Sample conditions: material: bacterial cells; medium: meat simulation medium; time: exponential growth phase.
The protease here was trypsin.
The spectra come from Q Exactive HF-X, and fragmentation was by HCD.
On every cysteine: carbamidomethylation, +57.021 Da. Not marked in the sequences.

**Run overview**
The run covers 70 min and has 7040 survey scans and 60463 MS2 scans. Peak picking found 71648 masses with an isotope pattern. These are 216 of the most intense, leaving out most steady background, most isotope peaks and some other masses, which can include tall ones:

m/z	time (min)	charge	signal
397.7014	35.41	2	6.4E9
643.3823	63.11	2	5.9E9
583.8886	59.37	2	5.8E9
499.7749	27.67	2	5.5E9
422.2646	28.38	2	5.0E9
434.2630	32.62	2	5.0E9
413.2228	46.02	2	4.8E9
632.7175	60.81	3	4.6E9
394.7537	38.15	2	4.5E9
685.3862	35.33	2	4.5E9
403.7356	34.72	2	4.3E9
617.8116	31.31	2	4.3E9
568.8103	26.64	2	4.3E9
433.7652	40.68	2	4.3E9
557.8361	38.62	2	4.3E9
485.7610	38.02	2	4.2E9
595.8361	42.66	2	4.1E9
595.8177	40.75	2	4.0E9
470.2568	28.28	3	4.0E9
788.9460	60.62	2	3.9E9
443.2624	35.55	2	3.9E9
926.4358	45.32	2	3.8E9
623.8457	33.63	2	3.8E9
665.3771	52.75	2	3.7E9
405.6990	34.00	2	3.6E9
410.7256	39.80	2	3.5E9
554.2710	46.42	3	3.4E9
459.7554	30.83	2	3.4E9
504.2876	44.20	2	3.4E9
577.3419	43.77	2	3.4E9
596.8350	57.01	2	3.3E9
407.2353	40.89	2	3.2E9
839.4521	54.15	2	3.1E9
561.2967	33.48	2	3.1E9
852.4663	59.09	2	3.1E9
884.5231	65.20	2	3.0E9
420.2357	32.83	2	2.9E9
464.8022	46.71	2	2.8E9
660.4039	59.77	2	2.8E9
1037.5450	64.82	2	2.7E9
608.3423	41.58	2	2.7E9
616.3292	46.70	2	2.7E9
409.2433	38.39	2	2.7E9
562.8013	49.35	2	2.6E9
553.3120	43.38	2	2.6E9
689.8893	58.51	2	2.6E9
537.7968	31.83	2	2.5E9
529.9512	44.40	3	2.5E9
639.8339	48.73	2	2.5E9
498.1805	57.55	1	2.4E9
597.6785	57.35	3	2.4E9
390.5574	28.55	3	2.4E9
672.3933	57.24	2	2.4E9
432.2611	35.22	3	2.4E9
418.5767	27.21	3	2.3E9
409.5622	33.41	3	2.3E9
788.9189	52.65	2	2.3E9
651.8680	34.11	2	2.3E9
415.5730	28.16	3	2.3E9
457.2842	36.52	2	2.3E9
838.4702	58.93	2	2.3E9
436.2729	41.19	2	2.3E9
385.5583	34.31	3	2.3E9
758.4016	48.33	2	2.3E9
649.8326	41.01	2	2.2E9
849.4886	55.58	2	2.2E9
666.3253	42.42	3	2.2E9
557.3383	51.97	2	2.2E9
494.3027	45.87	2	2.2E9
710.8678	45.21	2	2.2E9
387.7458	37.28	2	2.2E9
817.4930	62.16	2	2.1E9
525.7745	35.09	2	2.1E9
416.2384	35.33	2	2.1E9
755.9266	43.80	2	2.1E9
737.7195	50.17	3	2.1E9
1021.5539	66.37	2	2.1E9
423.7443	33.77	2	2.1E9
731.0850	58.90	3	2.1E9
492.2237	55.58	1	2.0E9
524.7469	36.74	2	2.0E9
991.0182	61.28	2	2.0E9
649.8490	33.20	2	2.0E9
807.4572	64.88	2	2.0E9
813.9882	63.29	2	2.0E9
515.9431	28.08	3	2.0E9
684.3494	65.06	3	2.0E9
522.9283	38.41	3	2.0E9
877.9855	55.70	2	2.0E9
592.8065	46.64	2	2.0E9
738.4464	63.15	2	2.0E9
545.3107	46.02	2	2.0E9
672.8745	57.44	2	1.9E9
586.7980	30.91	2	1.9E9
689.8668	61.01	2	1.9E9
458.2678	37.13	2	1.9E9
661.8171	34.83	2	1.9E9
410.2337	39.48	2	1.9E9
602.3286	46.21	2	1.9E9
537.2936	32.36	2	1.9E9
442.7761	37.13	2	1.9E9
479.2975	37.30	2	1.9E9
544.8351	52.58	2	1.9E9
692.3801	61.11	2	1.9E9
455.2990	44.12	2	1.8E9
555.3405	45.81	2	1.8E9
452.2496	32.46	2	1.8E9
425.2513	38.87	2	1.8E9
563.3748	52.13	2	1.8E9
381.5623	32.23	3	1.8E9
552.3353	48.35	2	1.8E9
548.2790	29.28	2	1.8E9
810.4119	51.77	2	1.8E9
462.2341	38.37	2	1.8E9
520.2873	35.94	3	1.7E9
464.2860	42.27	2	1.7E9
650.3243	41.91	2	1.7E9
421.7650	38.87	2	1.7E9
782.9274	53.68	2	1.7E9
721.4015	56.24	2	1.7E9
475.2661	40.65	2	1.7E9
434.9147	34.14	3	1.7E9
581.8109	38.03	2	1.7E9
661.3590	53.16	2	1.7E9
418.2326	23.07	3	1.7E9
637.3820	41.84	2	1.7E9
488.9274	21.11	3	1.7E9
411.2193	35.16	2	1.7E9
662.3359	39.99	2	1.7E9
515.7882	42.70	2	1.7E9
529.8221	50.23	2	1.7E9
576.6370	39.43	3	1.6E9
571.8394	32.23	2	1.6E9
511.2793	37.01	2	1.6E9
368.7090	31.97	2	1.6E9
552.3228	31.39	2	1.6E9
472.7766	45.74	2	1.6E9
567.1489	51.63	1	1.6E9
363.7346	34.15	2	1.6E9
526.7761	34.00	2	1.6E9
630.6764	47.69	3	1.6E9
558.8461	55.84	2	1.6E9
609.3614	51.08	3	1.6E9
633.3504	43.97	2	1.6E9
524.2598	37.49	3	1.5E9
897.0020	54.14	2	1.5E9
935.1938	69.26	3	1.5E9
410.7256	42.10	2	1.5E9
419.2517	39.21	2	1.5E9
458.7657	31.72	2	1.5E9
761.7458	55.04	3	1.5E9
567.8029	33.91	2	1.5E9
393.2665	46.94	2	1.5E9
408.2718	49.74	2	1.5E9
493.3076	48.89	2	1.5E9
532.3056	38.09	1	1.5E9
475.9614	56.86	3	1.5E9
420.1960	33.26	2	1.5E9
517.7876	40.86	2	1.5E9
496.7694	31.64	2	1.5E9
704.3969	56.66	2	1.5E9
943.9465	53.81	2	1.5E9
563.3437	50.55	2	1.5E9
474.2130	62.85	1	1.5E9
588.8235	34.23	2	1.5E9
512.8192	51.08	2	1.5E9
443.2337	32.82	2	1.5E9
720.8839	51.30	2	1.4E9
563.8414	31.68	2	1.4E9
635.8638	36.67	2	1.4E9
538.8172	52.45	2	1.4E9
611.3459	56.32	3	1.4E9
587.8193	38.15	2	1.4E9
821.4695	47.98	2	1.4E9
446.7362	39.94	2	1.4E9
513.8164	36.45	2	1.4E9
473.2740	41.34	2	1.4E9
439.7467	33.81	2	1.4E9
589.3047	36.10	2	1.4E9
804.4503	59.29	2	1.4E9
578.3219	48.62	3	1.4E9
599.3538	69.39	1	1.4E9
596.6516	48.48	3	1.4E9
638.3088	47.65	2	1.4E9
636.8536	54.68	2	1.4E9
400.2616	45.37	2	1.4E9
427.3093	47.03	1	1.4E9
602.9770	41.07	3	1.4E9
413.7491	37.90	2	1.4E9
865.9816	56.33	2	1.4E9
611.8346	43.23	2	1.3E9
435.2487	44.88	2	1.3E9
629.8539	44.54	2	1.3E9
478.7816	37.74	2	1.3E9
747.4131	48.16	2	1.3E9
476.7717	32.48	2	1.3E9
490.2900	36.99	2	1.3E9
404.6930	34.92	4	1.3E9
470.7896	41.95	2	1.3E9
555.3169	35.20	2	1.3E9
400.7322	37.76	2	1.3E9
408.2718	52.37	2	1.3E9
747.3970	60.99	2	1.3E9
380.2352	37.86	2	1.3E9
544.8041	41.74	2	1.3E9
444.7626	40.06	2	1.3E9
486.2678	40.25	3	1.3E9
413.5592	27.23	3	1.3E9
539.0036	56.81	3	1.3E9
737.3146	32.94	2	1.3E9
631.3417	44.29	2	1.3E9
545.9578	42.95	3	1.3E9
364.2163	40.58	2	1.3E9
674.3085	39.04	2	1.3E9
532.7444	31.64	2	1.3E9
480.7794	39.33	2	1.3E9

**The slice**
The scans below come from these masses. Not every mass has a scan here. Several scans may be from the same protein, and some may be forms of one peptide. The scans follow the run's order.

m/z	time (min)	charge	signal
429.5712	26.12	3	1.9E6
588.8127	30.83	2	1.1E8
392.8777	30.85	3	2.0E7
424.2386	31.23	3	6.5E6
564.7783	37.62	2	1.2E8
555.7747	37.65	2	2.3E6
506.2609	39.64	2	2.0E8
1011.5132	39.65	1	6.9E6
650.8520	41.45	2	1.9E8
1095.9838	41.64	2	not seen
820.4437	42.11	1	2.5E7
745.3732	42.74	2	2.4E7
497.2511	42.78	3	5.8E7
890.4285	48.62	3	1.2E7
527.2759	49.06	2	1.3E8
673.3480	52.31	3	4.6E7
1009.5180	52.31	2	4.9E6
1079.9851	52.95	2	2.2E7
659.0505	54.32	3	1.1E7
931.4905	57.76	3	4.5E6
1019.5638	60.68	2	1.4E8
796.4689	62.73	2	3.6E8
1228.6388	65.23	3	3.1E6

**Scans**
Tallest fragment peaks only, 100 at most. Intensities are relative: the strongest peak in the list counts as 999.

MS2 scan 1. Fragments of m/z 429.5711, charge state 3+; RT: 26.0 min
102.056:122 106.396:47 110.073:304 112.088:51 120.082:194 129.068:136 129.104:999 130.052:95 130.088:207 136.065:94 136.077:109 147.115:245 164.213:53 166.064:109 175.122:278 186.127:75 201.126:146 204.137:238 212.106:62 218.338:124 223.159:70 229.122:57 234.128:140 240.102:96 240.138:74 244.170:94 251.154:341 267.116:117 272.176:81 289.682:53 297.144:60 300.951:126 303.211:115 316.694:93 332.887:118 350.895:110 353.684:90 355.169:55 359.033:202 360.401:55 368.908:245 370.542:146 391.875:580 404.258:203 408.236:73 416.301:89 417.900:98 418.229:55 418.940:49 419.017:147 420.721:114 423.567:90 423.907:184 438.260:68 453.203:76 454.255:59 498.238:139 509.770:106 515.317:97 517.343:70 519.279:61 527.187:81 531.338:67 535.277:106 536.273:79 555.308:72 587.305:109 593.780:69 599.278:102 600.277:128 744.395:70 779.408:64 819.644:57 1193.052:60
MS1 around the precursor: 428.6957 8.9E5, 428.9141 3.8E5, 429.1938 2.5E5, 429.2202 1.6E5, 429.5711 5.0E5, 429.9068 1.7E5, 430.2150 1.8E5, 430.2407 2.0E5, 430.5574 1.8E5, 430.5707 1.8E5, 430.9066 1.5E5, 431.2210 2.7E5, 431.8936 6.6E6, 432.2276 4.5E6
Call: LHEKDM[Oxidation]ITVGK [0.99]
From: Glutamyl-tRNA(Gln) amidotransferase subunit A (gatA, A0A1D2L951)
Matched peaks:
- 102.056: E immonium
- 110.073: H immonium
- 129.104: y(1)-H2O
- 130.088: y(1)-NH3
- 147.115: y(1)
- 186.127: y(2)-H2O
- 204.137: y(2)
- 223.159: a(2)
- 251.154: b(2)
- 303.211: y(3)
- 391.875: y(10)^3
- 404.258: y(4)
- 408.236: p-CH4SO^3
- 423.567: p-H2O^3
- 454.255: y(8)^2
- 509.770: y(9)-H2O^2
- 517.343: y(5)
- 555.308: y(10)-CH4SO^2
- 587.305: y(10)^2
- 779.408: y(7)

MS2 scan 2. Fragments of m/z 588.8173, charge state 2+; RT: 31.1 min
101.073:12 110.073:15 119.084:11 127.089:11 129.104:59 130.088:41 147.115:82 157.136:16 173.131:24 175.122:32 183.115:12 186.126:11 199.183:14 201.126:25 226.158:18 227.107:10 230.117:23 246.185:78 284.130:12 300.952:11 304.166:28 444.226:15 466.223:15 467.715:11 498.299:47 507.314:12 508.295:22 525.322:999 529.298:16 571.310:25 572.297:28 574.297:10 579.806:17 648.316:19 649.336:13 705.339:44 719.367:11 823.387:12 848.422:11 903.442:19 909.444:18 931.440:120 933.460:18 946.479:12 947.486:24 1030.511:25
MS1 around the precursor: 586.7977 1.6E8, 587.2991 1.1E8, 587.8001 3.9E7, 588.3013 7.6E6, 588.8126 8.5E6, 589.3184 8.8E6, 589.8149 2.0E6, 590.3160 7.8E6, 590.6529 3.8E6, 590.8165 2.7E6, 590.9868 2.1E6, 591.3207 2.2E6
Call: SRAEGFGPEVK [0.90]
From: Glutamyl-tRNA(Gln) amidotransferase subunit A (gatA, A0A1D2L951)
Matched peaks:
- 129.104: y(1)-H2O
- 130.088: y(1)-NH3
- 147.115: y(1)
- 246.185: y(2)
- 284.130: int GPE
- 444.226: b(4)
- 466.223: b(9)^2
- 529.298: y(5)
- 579.806: p-H2O^2
- 648.316: b(6)
- 705.339: b(7)
- 903.442: a(9)
- 931.440: b(9)
- 1030.511: b(10)

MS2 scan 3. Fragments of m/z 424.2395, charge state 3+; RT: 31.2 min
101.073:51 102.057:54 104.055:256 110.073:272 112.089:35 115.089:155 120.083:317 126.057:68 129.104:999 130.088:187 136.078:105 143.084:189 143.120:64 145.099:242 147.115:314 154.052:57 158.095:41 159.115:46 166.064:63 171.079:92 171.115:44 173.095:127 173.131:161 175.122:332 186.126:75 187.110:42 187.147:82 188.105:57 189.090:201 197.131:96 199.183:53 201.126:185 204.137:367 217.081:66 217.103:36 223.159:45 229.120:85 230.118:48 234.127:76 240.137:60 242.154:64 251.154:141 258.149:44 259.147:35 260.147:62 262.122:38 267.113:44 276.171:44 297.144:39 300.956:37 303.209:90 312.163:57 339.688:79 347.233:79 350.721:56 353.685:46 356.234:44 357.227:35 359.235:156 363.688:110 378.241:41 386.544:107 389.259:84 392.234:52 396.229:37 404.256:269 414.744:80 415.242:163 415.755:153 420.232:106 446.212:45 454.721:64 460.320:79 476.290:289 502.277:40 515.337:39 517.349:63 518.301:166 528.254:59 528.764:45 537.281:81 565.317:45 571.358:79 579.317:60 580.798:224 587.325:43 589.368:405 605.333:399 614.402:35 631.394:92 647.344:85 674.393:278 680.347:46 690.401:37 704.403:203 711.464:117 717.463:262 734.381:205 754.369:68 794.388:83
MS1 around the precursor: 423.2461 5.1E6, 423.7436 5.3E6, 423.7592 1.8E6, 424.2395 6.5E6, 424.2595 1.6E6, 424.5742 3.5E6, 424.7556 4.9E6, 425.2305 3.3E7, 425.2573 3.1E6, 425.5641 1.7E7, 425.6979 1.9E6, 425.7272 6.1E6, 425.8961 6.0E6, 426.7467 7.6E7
Compared with scan 1, this peptide measures about 15.99 Da lighter. The peaks in common include scan 1's b(2), y(1), y(2), y(3) and y(4). Moved by the same mass, divided by the ion's charge: scan 1's y(10)^2 to 579.317, y(10)^3 to 386.544.
Call: LHEKDMITVGK [0.99]
From: Glutamyl-tRNA(Gln) amidotransferase subunit A (gatA, A0A1D2L951)
Matched peaks:
- 102.057: E immonium
- 104.055: M immonium
- 110.073: H immonium
- 129.104: y(1)-H2O
- 130.088: y(1)-NH3
- 147.115: y(1)
- 186.126: y(2)-H2O
- 187.110: y(2)-NH3
- 204.137: y(2)
- 223.159: a(2)
- 251.154: b(2)
- 303.209: y(3)
- 312.163: b(5)^2
- 386.544: y(10)^3
- 404.256: y(4)
- 579.317: y(10)^2
- 754.369: b(6)

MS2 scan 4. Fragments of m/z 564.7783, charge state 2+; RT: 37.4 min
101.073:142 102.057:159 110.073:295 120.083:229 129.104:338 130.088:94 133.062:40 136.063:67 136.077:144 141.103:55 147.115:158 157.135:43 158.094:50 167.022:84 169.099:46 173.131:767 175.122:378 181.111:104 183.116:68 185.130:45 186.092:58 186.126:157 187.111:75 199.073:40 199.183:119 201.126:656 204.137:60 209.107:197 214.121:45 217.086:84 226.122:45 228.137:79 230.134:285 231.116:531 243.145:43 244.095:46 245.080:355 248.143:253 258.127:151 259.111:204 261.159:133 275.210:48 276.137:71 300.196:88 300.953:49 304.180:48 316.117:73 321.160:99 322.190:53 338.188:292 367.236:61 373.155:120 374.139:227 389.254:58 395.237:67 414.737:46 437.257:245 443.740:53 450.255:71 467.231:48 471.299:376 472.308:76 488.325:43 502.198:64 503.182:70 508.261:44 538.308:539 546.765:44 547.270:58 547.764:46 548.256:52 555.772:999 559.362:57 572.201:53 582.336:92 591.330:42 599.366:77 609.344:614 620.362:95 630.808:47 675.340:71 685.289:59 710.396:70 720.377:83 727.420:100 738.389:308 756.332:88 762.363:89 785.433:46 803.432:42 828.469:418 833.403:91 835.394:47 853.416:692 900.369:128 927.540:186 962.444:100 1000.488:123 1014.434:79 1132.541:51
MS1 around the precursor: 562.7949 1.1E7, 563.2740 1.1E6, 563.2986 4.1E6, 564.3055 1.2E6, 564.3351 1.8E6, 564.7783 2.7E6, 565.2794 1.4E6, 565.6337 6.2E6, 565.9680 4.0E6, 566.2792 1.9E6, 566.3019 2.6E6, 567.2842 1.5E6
Call: QFDEATVYR [0.99]
From: Glutamyl-tRNA(Gln) amidotransferase subunit A (gatA, A0A1D2L951)
Matched peaks:
- 101.073: a(1)
- 102.057: E immonium
- 120.083: F immonium
- 136.077: Y immonium
- 158.094: y(1)-NH3
- 173.131: int TV-CO
- 175.122: y(1)
- 183.116: int TV-H2O
- 201.126: int TV
- 217.086: int DE-CO
- 245.080: int DE
- 248.143: a(2)
- 258.127: b(2)-H2O
- 259.111: b(2)-NH3
- 276.137: b(2)
- 316.117: int DEA
- 321.160: y(2)-NH3
- 338.188: y(2)
- 373.155: b(3)-H2O
- 374.139: b(3)-NH3
- 437.257: y(3)
- 502.198: b(4)-H2O
- 503.182: b(4)-NH3
- 538.308: y(4)
- 555.772: p-H2O^2
- 591.330: y(5)-H2O
- 609.344: y(5)
- 720.377: y(6)-H2O
- 738.389: y(6)
- 853.416: y(7)
- 1000.488: y(8)
Probable co-eluting peptide: HALIGAGIEASHAYER (3+, m/z 565.63): b(2) 209.107, b(3) 322.190, y(3) 467.231, b(7) 620.362, y(6) 762.363, y(7) 833.403, y(8) 962.444

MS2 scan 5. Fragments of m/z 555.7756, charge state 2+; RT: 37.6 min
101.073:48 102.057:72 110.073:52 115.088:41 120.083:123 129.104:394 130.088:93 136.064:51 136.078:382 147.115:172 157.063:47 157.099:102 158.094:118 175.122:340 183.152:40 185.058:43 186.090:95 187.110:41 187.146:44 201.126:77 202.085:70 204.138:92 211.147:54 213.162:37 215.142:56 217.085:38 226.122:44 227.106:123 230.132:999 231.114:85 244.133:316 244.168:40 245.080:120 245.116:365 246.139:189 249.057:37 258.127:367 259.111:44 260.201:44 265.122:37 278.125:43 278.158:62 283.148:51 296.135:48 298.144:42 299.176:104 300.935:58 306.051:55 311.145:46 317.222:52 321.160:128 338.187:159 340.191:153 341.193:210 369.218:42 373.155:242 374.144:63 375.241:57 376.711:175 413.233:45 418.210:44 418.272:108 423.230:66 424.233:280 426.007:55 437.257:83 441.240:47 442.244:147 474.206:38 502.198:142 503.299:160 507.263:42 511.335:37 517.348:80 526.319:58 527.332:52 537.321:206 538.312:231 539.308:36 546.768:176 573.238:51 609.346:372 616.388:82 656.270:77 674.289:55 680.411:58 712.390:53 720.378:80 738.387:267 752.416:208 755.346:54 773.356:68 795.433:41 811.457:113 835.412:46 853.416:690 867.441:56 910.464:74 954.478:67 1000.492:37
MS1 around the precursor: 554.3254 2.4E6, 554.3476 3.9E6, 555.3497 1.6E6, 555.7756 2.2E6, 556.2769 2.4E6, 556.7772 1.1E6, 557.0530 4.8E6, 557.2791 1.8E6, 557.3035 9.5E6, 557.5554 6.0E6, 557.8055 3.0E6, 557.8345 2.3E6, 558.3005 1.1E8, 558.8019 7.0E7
Call: none found

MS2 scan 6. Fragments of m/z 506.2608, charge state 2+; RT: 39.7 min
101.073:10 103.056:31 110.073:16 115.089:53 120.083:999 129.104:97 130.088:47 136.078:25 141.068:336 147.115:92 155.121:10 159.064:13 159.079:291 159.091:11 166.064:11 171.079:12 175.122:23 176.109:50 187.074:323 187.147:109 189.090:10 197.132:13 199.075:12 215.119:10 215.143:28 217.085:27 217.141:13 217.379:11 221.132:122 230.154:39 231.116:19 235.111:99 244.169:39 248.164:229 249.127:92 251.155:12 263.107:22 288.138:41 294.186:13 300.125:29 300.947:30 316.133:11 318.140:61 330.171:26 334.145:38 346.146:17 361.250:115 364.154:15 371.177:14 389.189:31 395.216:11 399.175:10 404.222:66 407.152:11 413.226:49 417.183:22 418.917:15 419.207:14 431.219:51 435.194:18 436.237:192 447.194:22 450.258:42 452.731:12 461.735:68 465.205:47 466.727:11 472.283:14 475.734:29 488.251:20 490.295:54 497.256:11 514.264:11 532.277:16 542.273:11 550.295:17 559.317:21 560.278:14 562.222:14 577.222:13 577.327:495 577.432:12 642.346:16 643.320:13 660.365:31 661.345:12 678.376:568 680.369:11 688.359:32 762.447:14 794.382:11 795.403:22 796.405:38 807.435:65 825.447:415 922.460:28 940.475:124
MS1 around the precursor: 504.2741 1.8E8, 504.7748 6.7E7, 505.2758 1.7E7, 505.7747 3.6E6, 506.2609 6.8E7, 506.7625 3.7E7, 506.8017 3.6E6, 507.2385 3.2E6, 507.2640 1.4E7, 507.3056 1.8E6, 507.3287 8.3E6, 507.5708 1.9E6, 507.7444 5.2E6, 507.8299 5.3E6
Call: ADFTSEITK [0.99]
From: Glutamyl-tRNA(Gln) amidotransferase subunit A (gatA, A0A1D2L951)
Matched peaks:
- 120.083: F immonium
- 129.104: y(1)-H2O
- 130.088: y(1)-NH3
- 147.115: y(1)
- 159.079: a(2)
- 171.079: int TS-H2O
- 187.074: b(2)
- 187.147: int IT-CO
- 189.090: int TS
- 197.132: int IT-H2O
- 199.075: int SE-H2O
- 215.143: int IT
- 217.085: int SE
- 221.132: int FT-CO
- 230.154: y(2)-H2O
- 231.116: int FT-H2O
- 235.111: int DF-CO
- 248.164: y(2)
- 249.127: int FT
- 263.107: int DF
- 316.133: b(3)-H2O
- 330.171: int SEI
- 334.145: b(3)
- 346.146: int DFT-H2O
- 361.250: y(3)
- 364.154: int DFT
- 404.222: y(7)-H2O^2
- 413.226: y(7)^2
- 417.183: b(4)-H2O
- 431.219: int TSEI
- 435.194: b(4)
- 461.735: y(8)-H2O^2
- 465.205: int FTSE
- 472.283: y(4)-H2O
- 490.295: y(4)
- 497.256: p-H2O^2
- 559.317: y(5)-H2O
- 577.327: y(5)
- 660.365: y(6)-H2O
- 661.345: y(6)-NH3
- 678.376: y(6)
- 807.435: y(7)-H2O
- 825.447: y(7)
- 922.460: y(8)-H2O
- 940.475: y(8)

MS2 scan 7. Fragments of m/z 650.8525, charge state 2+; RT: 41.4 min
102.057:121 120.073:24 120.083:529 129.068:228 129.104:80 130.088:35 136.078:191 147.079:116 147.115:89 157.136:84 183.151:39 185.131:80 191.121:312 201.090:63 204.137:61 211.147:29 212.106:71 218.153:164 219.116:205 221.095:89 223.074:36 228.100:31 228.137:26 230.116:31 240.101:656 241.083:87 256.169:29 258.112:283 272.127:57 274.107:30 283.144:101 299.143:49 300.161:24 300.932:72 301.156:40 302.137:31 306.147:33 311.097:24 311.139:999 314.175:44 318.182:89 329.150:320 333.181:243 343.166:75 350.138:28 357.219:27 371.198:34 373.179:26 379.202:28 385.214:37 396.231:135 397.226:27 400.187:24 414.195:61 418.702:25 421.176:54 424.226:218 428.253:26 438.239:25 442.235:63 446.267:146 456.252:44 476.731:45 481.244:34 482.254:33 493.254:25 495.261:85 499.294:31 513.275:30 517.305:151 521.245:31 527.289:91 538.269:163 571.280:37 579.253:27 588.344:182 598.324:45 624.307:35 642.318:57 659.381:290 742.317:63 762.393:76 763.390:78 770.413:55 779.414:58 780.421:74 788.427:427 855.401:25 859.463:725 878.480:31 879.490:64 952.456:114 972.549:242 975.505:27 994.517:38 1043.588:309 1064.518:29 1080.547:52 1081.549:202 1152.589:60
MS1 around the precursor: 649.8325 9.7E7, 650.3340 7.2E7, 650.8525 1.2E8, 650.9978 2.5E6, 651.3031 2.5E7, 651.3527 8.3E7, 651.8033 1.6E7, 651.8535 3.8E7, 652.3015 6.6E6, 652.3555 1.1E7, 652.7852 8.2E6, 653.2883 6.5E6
Call: EQALAEAAAIDAK [0.99]
From: Glutamyl-tRNA(Gln) amidotransferase subunit A (gatA, A0A1D2L951)
Matched peaks:
- 102.057: a(1)
- 129.104: y(1)-H2O
- 130.088: y(1)-NH3
- 147.115: y(1)
- 157.136: int AL-CO
- 185.131: int AL
- 201.090: int AE
- 218.153: y(2)
- 230.116: a(2)
- 240.101: b(2)-H2O
- 241.083: b(2)-NH3
- 256.169: int ALA
- 258.112: b(2)
- 272.127: int AEA
- 300.161: int AID
- 301.156: a(3)
- 311.139: b(3)-H2O
- 314.175: int LAE
- 329.150: b(3)
- 333.181: y(3)
- 343.166: int AEAA
- 371.198: int AAID
- 385.214: int ALAE
- 424.226: b(4)-H2O
- 428.253: y(4)-H2O
- 442.235: b(4)
- 446.267: y(4)
- 495.261: b(5)-H2O
- 499.294: y(5)-H2O
- 513.275: b(5)
- 517.305: y(5)
- 588.344: y(6)
- 624.307: b(6)-H2O
- 642.318: b(6)
- 659.381: y(7)
- 770.413: y(8)-H2O
- 788.427: y(8)
- 859.463: y(9)
- 972.549: y(10)
- 1043.588: y(11)
Probable co-eluting peptide: FASDVQLGYNGK (2+, m/z 649.83): y(2) 204.137, b(2) 219.116, b(3) 306.147, y(3) 318.182, b(4) 421.176, y(4) 481.244, y(5) 538.269, y(7) 779.414, y(8) 878.480, y(10) 1080.547

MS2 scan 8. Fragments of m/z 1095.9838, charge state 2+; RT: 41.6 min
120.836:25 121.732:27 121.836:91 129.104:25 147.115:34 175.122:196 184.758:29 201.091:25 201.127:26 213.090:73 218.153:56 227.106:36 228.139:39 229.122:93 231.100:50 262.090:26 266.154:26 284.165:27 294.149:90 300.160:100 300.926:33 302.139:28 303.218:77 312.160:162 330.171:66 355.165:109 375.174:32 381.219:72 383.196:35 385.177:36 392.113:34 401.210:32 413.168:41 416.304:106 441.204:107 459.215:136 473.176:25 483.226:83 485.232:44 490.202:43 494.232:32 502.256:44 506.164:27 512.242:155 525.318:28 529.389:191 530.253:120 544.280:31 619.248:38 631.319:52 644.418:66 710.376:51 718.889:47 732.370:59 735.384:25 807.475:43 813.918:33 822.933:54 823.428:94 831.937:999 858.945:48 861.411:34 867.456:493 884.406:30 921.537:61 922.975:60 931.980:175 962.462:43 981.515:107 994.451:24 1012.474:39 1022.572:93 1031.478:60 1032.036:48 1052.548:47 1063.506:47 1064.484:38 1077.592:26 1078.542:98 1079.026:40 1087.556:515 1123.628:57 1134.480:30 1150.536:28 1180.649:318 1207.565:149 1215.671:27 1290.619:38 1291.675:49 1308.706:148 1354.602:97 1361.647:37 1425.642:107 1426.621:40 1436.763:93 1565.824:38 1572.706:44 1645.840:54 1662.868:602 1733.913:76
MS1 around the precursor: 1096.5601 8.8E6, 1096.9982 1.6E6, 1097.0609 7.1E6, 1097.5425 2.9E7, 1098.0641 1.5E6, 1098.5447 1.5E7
Call: LNM[Oxidation]DEFAM[Oxidation]GSTTETSYYAK [0.90]
From: Glutamyl-tRNA(Gln) amidotransferase subunit A (gatA, A0A1D2L951)
Matched peaks:
- 129.104: y(1)-H2O
- 147.115: y(1)
- 201.127: y(2)-NH3
- 218.153: y(2)
- 228.139: b(2)
- 375.174: b(3)
- 381.219: y(3)
- 473.176: b(4)-NH3
- 490.202: b(4)
- 544.280: y(4)
- 619.248: b(5)
- 631.319: y(5)
- 732.370: y(6)
- 861.411: y(7)
- 962.462: y(8)
- 1063.506: y(9)
- 1150.536: y(10)
- 1207.565: y(11)
- 1354.602: y(12)
- 1361.647: y(13)-CH4SO
- 1425.642: y(13)
- 1572.706: y(14)
Probable co-eluting peptide: ETVEAPEQQGTTNYDILKR (2+, m/z 1096.56): y(1) 175.122, b(2) 231.100, y(2) 303.218, b(3) 330.171, y(3) 416.304, b(4) 459.215, y(4) 529.389, b(5) 530.253, y(5) 644.418, b(9) 1012.474, y(8) 1022.572, y(9) 1123.628, y(10) 1180.649, y(11) 1308.706, y(12) 1436.763, y(13) 1565.824, y(14) 1662.868, y(15) 1733.913

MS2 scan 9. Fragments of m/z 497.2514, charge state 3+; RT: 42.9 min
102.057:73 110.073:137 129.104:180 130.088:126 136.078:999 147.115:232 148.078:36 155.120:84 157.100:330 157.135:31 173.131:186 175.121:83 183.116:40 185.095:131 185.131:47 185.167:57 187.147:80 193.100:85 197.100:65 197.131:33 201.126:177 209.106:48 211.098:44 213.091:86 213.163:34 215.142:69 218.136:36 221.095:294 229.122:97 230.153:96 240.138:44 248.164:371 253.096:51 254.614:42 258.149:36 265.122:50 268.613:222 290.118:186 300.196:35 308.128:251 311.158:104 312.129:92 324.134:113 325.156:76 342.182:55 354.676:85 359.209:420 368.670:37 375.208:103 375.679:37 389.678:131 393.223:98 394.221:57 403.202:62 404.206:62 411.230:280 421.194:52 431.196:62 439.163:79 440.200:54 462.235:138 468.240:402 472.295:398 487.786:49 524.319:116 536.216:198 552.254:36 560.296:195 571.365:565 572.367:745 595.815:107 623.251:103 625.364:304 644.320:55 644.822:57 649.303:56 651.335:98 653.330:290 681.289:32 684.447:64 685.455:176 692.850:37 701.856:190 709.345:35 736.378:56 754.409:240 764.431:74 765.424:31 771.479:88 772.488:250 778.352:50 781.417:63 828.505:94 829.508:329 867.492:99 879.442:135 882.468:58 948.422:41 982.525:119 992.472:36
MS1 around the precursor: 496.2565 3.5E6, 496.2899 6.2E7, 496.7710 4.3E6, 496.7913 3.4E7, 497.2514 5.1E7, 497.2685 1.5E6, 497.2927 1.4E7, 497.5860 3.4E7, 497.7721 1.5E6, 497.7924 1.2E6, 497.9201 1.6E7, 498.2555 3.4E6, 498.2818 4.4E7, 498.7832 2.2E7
Call: SPDAHDLETLYTK [0.99]
From: Glutamyl-tRNA(Gln) amidotransferase subunit A (gatA, A0A1D2L951)
Matched peaks:
- 102.057: E immonium
- 110.073: H immonium
- 129.104: y(1)-H2O
- 130.088: y(1)-NH3
- 136.078: Y immonium
- 147.115: y(1)
- 157.100: a(2)
- 185.095: b(2)
- 230.153: y(2)-H2O
- 248.164: y(2)
- 254.614: b(5)^2
- 312.129: b(6)^2
- 324.134: int DAH
- 368.670: b(7)^2
- 393.223: y(3)-H2O
- 411.230: y(3)
- 439.163: int DAHD
- 468.240: y(12)^3
- 524.319: y(4)
- 536.216: int PDAHD
- 560.296: y(9)^2
- 595.815: y(10)^2
- 623.251: b(6)
- 625.364: y(5)
- 644.320: y(11)-H2O^2
- 644.822: y(11)-NH3^2
- 649.303: int PDAHDL
- 653.330: y(11)^2
- 692.850: y(12)-H2O^2
- 701.856: y(12)^2
- 754.409: y(6)
- 867.492: y(7)
- 948.422: b(9)-H2O
- 982.525: y(8)
Probable co-eluting peptide: YGSIVLPSR (2+, m/z 496.29): y(1) 175.121, b(2) 221.095, b(3) 308.128, y(3) 359.209, y(4) 472.295, y(5) 571.365, y(6) 684.447, y(7) 771.479, y(8) 828.505

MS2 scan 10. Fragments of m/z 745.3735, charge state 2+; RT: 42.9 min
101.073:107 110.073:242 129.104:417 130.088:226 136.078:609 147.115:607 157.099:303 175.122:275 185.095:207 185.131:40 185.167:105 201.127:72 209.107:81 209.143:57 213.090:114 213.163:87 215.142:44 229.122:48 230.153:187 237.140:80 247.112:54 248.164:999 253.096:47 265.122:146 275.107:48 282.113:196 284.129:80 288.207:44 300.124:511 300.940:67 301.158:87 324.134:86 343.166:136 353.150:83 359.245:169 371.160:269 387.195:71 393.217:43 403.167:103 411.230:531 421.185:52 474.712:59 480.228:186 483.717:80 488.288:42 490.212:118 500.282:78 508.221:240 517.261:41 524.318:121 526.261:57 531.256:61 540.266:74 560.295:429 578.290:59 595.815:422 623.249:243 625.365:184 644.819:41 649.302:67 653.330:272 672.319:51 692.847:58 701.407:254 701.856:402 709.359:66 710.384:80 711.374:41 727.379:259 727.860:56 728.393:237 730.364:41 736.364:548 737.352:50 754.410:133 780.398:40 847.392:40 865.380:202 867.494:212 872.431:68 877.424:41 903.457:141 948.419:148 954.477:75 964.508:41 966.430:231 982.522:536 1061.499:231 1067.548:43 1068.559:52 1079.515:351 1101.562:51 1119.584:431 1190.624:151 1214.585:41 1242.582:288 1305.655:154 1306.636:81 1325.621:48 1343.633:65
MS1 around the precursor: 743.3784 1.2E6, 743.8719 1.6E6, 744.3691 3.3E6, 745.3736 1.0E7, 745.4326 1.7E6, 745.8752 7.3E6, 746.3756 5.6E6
The same neutral mass as scan 9, at another charge and at about the same time. The peaks in common include that scan's y(5), y(6), y(7), y(8), y(9)^2, y(10)^2, y(11)^2 and y(12)^2.
Call: SPDAHDLETLYTK [0.99]
From: Glutamyl-tRNA(Gln) amidotransferase subunit A (gatA, A0A1D2L951)
Matched peaks:
- 110.073: H immonium
- 129.104: y(1)-H2O
- 130.088: y(1)-NH3
- 136.078: Y immonium
- 147.115: y(1)
- 157.099: a(2)
- 185.095: b(2)
- 201.127: int DL-CO
- 209.107: int AH
- 213.090: int PD
- 215.142: int TL
- 229.122: int DL
- 230.153: y(2)-H2O
- 247.112: int YT-H2O
- 248.164: y(2)
- 253.096: int HD
- 265.122: int YT
- 282.113: b(3)-H2O
- 284.129: int PDA
- 300.124: b(3)
- 324.134: int DAH
- 343.166: a(4)
- 353.150: b(4)-H2O
- 371.160: b(4)
- 393.217: y(3)-H2O
- 411.230: y(3)
- 474.712: b(9)-H2O^2
- 480.228: a(5)
- 483.717: b(9)^2
- 490.212: b(5)-H2O
- 508.221: b(5)
- 524.318: y(4)
- 531.256: b(10)-H2O^2
- 540.266: b(10)^2
- 560.295: y(9)^2
- 595.815: y(10)^2
- 623.249: b(6)
- 625.365: y(5)
- 644.819: y(11)-NH3^2
- 649.302: int PDAHDL
- 653.330: y(11)^2
- 672.319: b(12)^2
- 692.847: y(12)-H2O^2
- 701.856: y(12)^2
- 736.364: p-H2O^2
- 754.410: y(6)
- 865.380: b(8)
- 867.494: y(7)
- 948.419: b(9)-H2O
- 964.508: y(8)-H2O
- 966.430: b(9)
- 982.522: y(8)
- 1061.499: b(10)-H2O
- 1079.515: b(10)
- 1119.584: y(9)
- 1190.624: y(10)
- 1214.585: a(11)
- 1242.582: b(11)
- 1305.655: y(11)
- 1325.621: b(12)-H2O
- 1343.633: b(12)

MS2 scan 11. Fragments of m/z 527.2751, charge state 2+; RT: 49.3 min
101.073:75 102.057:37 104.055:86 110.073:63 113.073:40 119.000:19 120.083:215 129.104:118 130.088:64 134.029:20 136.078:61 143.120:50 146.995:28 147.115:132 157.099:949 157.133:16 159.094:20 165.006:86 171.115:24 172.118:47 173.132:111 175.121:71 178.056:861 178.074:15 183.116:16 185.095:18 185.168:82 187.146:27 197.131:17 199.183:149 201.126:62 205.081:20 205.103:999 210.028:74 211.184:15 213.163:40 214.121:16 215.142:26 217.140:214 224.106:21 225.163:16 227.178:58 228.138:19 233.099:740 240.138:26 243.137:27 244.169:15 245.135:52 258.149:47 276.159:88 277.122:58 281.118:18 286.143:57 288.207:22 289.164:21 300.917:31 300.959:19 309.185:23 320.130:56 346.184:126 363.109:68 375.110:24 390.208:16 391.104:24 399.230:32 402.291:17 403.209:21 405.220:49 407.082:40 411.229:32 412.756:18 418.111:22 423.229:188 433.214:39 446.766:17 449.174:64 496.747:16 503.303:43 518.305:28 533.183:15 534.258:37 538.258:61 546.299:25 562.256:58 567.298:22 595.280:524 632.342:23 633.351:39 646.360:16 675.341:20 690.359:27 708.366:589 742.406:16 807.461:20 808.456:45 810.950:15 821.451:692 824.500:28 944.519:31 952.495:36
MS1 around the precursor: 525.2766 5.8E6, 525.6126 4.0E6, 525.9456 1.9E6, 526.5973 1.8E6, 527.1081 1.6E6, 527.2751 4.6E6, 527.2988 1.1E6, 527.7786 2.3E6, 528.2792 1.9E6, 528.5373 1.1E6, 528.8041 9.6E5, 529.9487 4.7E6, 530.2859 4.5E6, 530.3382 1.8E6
Call: TMIIGDFEK [0.99]
From: Glutamyl-tRNA(Gln) amidotransferase subunit A (gatA, A0A1D2L951)
Matched peaks:
- 102.057: E immonium
- 104.055: M immonium
- 120.083: F immonium
- 129.104: y(1)-H2O
- 130.088: y(1)-NH3
- 143.120: int IG-CO
- 147.115: y(1)
- 171.115: int IG
- 199.183: int II-CO
- 205.103: a(2)
- 217.140: int MI-CO
- 227.178: int II
- 233.099: b(2)
- 245.135: int MI
- 258.149: y(2)-H2O
- 276.159: y(2)
- 277.122: int FE
- 286.143: int IGD
- 320.130: int GDF
- 346.184: b(3)
- 399.230: int IIGD
- 405.220: y(3)-H2O
- 411.229: y(7)^2
- 423.229: y(3)
- 433.214: int IGDF
- 449.174: int GDFE
- 538.258: y(4)
- 595.280: y(5)
- 690.359: y(6)-H2O
- 708.366: y(6)
- 821.451: y(7)
- 952.495: y(8)

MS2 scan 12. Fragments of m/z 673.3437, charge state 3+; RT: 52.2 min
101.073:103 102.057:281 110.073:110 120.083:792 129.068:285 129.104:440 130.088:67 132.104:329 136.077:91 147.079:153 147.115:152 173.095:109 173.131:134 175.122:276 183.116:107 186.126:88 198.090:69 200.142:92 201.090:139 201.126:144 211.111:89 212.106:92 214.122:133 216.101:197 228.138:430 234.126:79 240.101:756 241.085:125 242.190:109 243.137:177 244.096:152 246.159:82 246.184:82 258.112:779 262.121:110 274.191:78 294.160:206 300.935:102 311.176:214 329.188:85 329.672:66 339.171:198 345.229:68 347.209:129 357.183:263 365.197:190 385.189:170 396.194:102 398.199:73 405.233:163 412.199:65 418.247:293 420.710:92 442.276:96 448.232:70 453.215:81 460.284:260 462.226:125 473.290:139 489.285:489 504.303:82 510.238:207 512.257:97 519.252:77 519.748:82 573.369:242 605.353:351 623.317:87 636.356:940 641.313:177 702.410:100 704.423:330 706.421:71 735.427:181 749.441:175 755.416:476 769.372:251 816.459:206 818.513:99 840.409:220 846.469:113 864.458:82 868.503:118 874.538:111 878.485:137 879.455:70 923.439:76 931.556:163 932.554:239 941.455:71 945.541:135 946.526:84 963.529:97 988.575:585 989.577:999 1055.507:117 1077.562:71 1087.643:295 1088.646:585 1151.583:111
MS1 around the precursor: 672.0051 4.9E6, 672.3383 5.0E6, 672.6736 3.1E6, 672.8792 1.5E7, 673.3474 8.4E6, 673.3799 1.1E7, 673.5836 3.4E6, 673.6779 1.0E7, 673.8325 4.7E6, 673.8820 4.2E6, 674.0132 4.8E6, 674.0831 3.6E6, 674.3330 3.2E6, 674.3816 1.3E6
Call: VGHAFEQATNFNELKAEL [0.90]
From: Glutamyl-tRNA(Gln) amidotransferase subunit A (gatA, A0A1D2L951)
Matched peaks:
- 101.073: Q immonium
- 102.057: E immonium
- 110.073: H immonium
- 120.083: F immonium
- 129.104: a(2)
- 132.104: y(1)
- 243.137: y(2)-H2O
- 294.160: b(3)
- 311.176: int KAE-H2O
- 329.188: int KAE
- 365.197: b(4)
- 385.189: b(7)^2
- 412.199: b(8)-NH3^2
- 420.710: b(8)^2
- 442.276: y(4)-H2O
- 460.284: y(4)
- 462.226: b(9)-H2O^2
- 519.252: b(10)-H2O^2
- 519.748: b(10)-NH3^2
- 573.369: y(5)
- 641.313: b(6)
- 702.410: y(6)
- 769.372: b(7)
- 816.459: y(7)
- 840.409: b(8)
- 879.455: b(16)^2
- 923.439: b(9)-H2O
- 941.455: b(9)
- 963.529: y(8)
- 1055.507: b(10)
- 1077.562: y(9)
Probable co-eluting peptide: EQVGGGLVTVMVR (2+, m/z 672.88): y(1) 175.122, b(2) 258.112, y(2) 274.191, b(3) 357.183, y(3) 405.233, y(4) 504.303, y(5) 605.353, y(6) 704.423, y(9) 931.556, y(10) 988.575, y(11) 1087.643

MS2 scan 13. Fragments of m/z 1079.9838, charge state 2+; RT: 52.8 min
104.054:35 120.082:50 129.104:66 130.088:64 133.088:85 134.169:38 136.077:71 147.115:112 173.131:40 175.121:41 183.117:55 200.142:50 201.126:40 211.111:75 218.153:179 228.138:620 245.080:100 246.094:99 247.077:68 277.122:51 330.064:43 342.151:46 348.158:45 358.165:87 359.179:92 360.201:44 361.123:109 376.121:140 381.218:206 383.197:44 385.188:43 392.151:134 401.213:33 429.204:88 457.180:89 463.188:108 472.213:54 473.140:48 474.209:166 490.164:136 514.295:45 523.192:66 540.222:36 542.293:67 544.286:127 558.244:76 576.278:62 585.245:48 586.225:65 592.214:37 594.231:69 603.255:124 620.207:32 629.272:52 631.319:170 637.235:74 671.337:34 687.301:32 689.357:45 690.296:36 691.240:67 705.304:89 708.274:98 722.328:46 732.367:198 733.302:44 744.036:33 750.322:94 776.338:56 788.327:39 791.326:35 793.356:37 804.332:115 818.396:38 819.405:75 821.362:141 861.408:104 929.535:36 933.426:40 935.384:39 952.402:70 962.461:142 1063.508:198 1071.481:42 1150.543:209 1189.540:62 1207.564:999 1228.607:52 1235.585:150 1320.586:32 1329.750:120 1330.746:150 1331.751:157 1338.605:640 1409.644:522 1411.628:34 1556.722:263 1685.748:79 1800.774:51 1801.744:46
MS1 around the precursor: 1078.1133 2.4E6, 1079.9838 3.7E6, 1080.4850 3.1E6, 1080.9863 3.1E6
Compared with scan 8, this peptide measures about 32.00 Da lighter. The peaks in common include scan 8's y(4), y(5), y(6), y(7), y(8), y(9), y(10) and y(11).
Call: LNMDEFAMGSTTETSYYAK [0.99]
From: Glutamyl-tRNA(Gln) amidotransferase subunit A (gatA, A0A1D2L951)
Matched peaks:
- 104.054: M immonium
- 120.082: F immonium
- 129.104: y(1)-H2O
- 130.088: y(1)-NH3
- 136.077: Y immonium
- 147.115: y(1)
- 200.142: a(2)
- 201.126: y(2)-NH3
- 211.111: b(2)-NH3
- 218.153: y(2)
- 228.138: b(2)
- 245.080: int DE
- 246.094: int NM
- 247.077: int MD
- 277.122: int EF
- 342.151: b(3)-NH3
- 348.158: int EFA
- 359.179: b(3)
- 361.123: int NMD
- 376.121: int MDE
- 381.218: y(3)
- 392.151: int DEF
- 457.180: b(4)-NH3
- 463.188: int DEFA
- 474.209: b(4)
- 490.164: int NMDE
- 523.192: int MDEF
- 544.286: y(4)
- 585.245: b(5)-H2O
- 586.225: b(5)-NH3
- 603.255: b(5)
- 631.319: y(5)
- 722.328: a(6)
- 732.367: y(6)
- 733.302: b(6)-NH3
- 750.322: b(6)
- 804.332: b(7)-NH3
- 821.362: b(7)
- 861.408: y(7)
- 935.384: b(8)-NH3
- 952.402: b(8)
- 962.461: y(8)
- 1063.508: y(9)
- 1150.543: y(10)
- 1207.564: y(11)
- 1320.586: y(12)-H2O
- 1338.605: y(12)
- 1409.644: y(13)
- 1556.722: y(14)
- 1685.748: y(15)
- 1800.774: y(16)

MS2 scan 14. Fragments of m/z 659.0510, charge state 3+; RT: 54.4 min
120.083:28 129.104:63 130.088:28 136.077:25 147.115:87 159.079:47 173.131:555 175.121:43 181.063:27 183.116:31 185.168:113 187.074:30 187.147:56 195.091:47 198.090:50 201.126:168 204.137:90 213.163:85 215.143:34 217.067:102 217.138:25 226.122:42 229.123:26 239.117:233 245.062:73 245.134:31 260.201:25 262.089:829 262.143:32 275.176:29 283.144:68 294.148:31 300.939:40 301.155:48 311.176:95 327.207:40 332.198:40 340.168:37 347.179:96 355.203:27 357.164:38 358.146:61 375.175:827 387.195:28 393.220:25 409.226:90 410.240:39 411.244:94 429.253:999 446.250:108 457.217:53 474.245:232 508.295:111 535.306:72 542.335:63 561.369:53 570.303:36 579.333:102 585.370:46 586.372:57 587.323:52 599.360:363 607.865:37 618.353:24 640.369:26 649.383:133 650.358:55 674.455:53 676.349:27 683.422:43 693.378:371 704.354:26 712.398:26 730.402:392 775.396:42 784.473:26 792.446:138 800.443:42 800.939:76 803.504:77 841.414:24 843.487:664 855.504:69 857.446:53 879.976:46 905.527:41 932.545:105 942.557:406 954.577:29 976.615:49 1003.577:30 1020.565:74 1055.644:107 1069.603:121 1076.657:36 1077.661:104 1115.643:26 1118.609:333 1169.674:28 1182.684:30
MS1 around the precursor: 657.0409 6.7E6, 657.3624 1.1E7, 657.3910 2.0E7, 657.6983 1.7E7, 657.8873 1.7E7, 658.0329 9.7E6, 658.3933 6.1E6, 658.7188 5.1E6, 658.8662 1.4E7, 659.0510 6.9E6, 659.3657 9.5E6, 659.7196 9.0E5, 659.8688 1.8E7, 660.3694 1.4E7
Call: LVNKEVTAVDLVNAVYAR selected as M+1 [0.99]
From: Glutamyl-tRNA(Gln) amidotransferase subunit A (gatA, A0A1D2L951)
Matched peaks:
- 136.077: Y immonium
- 175.121: y(1)
- 185.168: a(2)
- 213.163: b(2)
- 327.207: b(3)
- 409.226: y(3)
- 508.295: y(4)
- 535.306: b(10)^2
- 579.333: y(5)
- 587.323: y(11)-NH3^2
- 676.349: y(6)-NH3
- 683.422: b(6)
- 693.378: y(6)
- 784.473: b(7)
- 792.446: y(7)
- 855.504: b(8)
- 905.527: y(8)
- 954.577: b(9)
- 1020.565: y(9)
- 1069.603: b(10)
- 1182.684: b(11)

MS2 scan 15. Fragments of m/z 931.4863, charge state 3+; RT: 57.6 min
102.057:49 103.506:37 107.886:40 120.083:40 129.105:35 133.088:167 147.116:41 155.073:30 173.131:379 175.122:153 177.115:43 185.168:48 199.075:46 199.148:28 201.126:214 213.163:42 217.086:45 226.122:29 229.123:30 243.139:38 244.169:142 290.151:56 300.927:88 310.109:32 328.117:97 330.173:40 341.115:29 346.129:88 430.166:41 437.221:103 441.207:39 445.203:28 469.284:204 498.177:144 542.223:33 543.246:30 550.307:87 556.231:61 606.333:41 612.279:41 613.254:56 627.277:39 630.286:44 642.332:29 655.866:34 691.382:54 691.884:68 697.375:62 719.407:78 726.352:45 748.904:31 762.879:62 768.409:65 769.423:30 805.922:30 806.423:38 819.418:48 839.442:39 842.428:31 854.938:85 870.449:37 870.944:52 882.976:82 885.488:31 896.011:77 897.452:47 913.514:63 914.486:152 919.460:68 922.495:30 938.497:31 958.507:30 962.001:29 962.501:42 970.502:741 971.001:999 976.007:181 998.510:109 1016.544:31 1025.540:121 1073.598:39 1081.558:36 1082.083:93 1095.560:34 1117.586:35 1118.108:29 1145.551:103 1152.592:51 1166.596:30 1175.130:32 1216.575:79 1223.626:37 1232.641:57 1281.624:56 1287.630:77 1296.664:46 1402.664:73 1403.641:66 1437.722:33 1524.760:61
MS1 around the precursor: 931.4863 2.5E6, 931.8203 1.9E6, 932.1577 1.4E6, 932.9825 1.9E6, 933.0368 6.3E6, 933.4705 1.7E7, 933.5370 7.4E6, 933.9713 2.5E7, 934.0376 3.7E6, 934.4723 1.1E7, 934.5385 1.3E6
Call: TVEDNALVLEAISGVDAHDSTSVPQPK [0.99]
From: Glutamyl-tRNA(Gln) amidotransferase subunit A (gatA, A0A1D2L951)
Matched peaks:
- 102.057: E immonium
- 129.105: y(1)-H2O
- 147.116: y(1)
- 173.131: a(2)
- 201.126: b(2)
- 244.169: y(2)
- 330.173: b(3)
- 430.166: int EDNA
- 445.203: b(4)
- 469.284: y(4)
- 542.223: b(5)-NH3
- 612.279: b(6)-H2O
- 613.254: b(6)-NH3
- 630.286: b(6)
- 726.352: b(7)-NH3
- 762.879: y(15)^2
- 819.418: y(16)^2
- 842.428: b(8)
- 854.938: y(17)^2
- 919.460: y(18)^2
- 938.497: b(9)-NH3
- 958.507: y(9)
- 976.007: y(19)^2
- 1016.544: y(20)-H2O^2
- 1025.540: y(20)^2
- 1082.083: y(21)^2
- 1095.560: y(10)
- 1166.596: y(11)
- 1223.626: y(24)-NH3^2
- 1281.624: y(12)
- 1296.664: y(25)^2
- 1437.722: y(14)
- 1524.760: y(15)

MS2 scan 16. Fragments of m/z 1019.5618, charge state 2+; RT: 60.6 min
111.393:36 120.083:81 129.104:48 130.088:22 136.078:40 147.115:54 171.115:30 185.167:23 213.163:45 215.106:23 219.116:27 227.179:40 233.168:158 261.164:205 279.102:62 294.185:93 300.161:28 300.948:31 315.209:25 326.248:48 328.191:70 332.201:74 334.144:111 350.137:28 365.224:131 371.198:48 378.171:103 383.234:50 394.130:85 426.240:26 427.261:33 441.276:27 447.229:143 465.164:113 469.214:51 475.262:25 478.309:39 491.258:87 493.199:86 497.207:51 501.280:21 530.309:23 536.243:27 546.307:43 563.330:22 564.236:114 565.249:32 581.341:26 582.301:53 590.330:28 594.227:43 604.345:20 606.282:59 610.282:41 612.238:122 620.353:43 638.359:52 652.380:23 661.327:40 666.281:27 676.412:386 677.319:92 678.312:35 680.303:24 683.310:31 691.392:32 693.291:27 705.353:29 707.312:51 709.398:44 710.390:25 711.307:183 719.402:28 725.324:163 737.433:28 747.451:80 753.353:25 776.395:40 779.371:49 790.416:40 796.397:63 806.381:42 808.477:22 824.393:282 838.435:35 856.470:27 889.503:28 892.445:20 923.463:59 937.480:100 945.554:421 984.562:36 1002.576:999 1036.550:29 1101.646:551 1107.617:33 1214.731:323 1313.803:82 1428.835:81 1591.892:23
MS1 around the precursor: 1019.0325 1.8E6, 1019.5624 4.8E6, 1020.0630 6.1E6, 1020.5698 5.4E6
Call: IFADYDVIVGPTAPTIAFK [0.99]
From: Glutamyl-tRNA(Gln) amidotransferase subunit A (gatA, A0A1D2L951)
Matched peaks:
- 120.083: F immonium
- 129.104: y(1)-H2O
- 130.088: y(1)-NH3
- 136.078: Y immonium
- 147.115: y(1)
- 185.167: int VI-CO
- 213.163: int VI
- 215.106: int DV
- 219.116: int FA
- 233.168: a(2)
- 261.164: b(2)
- 279.102: int DY
- 294.185: y(2)
- 328.191: int DVI
- 332.201: b(3)
- 334.144: int FAD
- 350.137: int ADY
- 365.224: y(3)
- 371.198: int TAPT
- 378.171: int YDV
- 383.234: int APTI
- 394.130: int DYD
- 427.261: int DVIV
- 447.229: b(4)
- 465.164: int ADYD
- 478.309: y(4)
- 491.258: int YDVI
- 493.199: int DYDV
- 497.207: int FADY
- 581.341: int PTAPTI
- 676.412: y(6)
- 707.312: b(6)-H2O
- 725.324: b(6)
- 747.451: y(7)
- 796.397: a(7)
- 806.381: b(7)-H2O
- 824.393: b(7)
- 937.480: b(8)
- 945.554: y(9)
- 984.562: y(10)-H2O
- 1002.576: y(10)
- 1036.550: b(9)
- 1101.646: y(11)
- 1214.731: y(12)
- 1313.803: y(13)
- 1428.835: y(14)
- 1591.892: y(15)

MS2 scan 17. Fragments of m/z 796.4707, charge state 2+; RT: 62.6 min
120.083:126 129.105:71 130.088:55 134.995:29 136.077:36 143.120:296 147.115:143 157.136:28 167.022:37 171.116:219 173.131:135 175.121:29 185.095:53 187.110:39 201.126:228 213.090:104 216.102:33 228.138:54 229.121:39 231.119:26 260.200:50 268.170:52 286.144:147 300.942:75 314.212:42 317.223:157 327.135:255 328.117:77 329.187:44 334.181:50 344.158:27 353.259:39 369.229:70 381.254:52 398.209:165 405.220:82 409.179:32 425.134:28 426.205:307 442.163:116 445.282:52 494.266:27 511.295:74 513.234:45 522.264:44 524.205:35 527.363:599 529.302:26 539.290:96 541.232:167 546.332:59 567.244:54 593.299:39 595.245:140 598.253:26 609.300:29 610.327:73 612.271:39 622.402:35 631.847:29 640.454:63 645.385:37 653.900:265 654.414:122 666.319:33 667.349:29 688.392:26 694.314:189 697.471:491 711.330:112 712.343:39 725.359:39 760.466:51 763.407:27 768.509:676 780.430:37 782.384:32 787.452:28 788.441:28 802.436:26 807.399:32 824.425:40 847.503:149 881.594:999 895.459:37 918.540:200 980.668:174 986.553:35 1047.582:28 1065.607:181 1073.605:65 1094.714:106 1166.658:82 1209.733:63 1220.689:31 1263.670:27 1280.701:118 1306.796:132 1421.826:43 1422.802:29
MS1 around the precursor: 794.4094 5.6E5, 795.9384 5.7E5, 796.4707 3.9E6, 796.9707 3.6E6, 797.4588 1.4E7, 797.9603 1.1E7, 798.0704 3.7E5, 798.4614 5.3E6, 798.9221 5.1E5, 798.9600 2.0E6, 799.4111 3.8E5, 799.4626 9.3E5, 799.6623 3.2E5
Call: GIDPDNVLAGLPIGIK [0.99]
From: Glutamyl-tRNA(Gln) amidotransferase subunit A (gatA, A0A1D2L951)
Matched peaks:
- 129.105: y(1)-H2O
- 130.088: y(1)-NH3
- 143.120: a(2)
- 147.115: y(1)
- 171.116: b(2)
- 185.095: int DP-CO
- 213.090: int DP
- 229.121: int ID
- 260.200: y(2)
- 268.170: int GLP
- 286.144: b(3)
- 317.223: y(3)
- 327.135: int PDN
- 328.117: int DPD
- 381.254: int GLPI
- 426.205: int PDNV
- 442.163: int DPDN
- 527.363: y(5)
- 539.290: int PDNVL
- 595.245: b(6)-NH3
- 610.327: int PDNVLA
- 612.271: b(6)
- 640.454: y(6)
- 645.385: y(13)-NH3^2
- 653.900: y(13)^2
- 694.314: b(7)-NH3
- 697.471: y(7)
- 768.509: y(8)
- 807.399: b(8)-NH3
- 824.425: b(8)
- 881.594: y(9)
- 895.459: b(9)
- 980.668: y(10)
- 1094.714: y(11)
- 1209.733: y(12)
- 1306.796: y(13)
- 1421.826: y(14)
Probable co-eluting peptide: SLLNTFASTLTGQIK (2+, m/z 797.46): b(2) 201.126, b(3) 314.212, y(4) 445.282, b(5) 529.302, y(5) 546.332, y(7) 760.466, y(8) 847.503, y(9) 918.540, y(10) 1065.607, y(11) 1166.658, y(12) 1280.701

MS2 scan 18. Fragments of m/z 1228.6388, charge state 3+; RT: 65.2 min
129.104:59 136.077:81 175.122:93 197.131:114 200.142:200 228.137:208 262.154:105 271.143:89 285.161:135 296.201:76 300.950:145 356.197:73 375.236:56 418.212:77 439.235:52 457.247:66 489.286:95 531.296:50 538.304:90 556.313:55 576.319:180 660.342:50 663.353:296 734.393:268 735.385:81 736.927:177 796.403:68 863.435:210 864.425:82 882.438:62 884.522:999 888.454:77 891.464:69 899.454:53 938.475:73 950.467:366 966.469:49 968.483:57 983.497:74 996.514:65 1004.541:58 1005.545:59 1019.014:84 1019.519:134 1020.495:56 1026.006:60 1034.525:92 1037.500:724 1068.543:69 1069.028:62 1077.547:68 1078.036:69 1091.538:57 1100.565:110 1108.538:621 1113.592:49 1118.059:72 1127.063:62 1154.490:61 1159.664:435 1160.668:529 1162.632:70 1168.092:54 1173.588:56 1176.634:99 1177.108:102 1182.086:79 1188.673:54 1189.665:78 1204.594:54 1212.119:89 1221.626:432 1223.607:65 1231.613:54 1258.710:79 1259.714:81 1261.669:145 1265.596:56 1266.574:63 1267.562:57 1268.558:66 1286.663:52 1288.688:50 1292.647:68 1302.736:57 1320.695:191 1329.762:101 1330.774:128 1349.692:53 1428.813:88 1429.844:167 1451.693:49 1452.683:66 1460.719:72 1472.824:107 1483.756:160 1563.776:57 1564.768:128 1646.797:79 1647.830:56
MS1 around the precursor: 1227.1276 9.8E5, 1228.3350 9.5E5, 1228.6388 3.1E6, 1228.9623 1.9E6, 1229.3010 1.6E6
Call: NLGATVDEVSLPHIEYGVAAYYVLASSEASSNLSR selected as M+1 [0.99]
From: Glutamyl-tRNA(Gln) amidotransferase subunit A (gatA, A0A1D2L951)
Matched peaks:
- 136.077: Y immonium
- 175.122: y(1)
- 200.142: a(2)
- 228.137: b(2)
- 262.154: y(2)
- 285.161: b(3)
- 356.197: b(4)
- 375.236: y(3)
- 439.235: b(5)-H2O
- 457.247: b(5)
- 489.286: y(4)
- 538.304: b(6)-H2O
- 556.313: b(6)
- 576.319: y(5)
- 663.353: y(6)
- 734.393: y(7)
- 863.435: y(8)
- 882.438: b(9)-NH3
- 899.454: b(9)
- 950.467: y(9)
- 968.483: b(10)-H2O
- 983.497: b(19)^2
- 1019.014: b(20)^2
- 1019.519: b(20)^2+i
- 1037.500: y(10)
- 1100.565: b(21)^2
- 1108.538: y(11)
- 1173.588: b(22)-NH3^2
- 1182.086: b(22)^2
- 1204.594: y(12)-NH3
- 1221.626: y(12)
- 1231.613: b(23)^2
- 1292.647: y(24)^2
- 1320.695: y(13)
- 1483.756: y(14)
- 1646.797: y(15)

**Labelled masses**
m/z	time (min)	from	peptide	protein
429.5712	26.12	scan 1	LHEKDM[Oxidation]ITVGK	gatA
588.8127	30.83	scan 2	SRAEGFGPEVK	gatA
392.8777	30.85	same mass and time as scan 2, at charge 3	SRAEGFGPEVK	gatA
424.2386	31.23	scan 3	LHEKDMITVGK	gatA
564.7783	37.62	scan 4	QFDEATVYR	gatA
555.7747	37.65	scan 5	no label	-
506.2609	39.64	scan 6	ADFTSEITK	gatA
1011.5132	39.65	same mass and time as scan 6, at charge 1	ADFTSEITK	gatA
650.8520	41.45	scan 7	EQALAEAAAIDAK	gatA
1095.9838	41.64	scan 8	LNM[Oxidation]DEFAM[Oxidation]GSTTETSYYAK	gatA
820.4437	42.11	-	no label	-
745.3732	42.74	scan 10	SPDAHDLETLYTK	gatA
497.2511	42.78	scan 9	SPDAHDLETLYTK	gatA
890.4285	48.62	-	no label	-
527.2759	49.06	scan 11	TMIIGDFEK	gatA
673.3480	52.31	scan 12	VGHAFEQATNFNELKAEL	gatA
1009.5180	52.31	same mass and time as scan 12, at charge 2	VGHAFEQATNFNELKAEL	gatA
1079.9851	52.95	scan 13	LNMDEFAMGSTTETSYYAK	gatA
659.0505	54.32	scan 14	LVNKEVTAVDLVNAVYAR selected as M+1	gatA
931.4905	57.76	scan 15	TVEDNALVLEAISGVDAHDSTSVPQPK	gatA
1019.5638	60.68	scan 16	IFADYDVIVGPTAPTIAFK	gatA
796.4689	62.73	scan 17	GIDPDNVLAGLPIGIK	gatA
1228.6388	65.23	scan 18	NLGATVDEVSLPHIEYGVAAYYVLASSEASSNLSR selected as M+1	gatA

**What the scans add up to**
- Scans 1, 2, 3, 4, 6, 7, 8, 9, 10, 11, 12, 13, 14, 15, 16, 17 and 18: 14 peptides of Glutamyl-tRNA(Gln) amidotransferase subunit A (gatA, A0A1D2L951). These scans cover residues 15-32, 49-77, 109-138, 217-252, 287-321, 331-354, 381-408 and 457-483 of its 483 residues.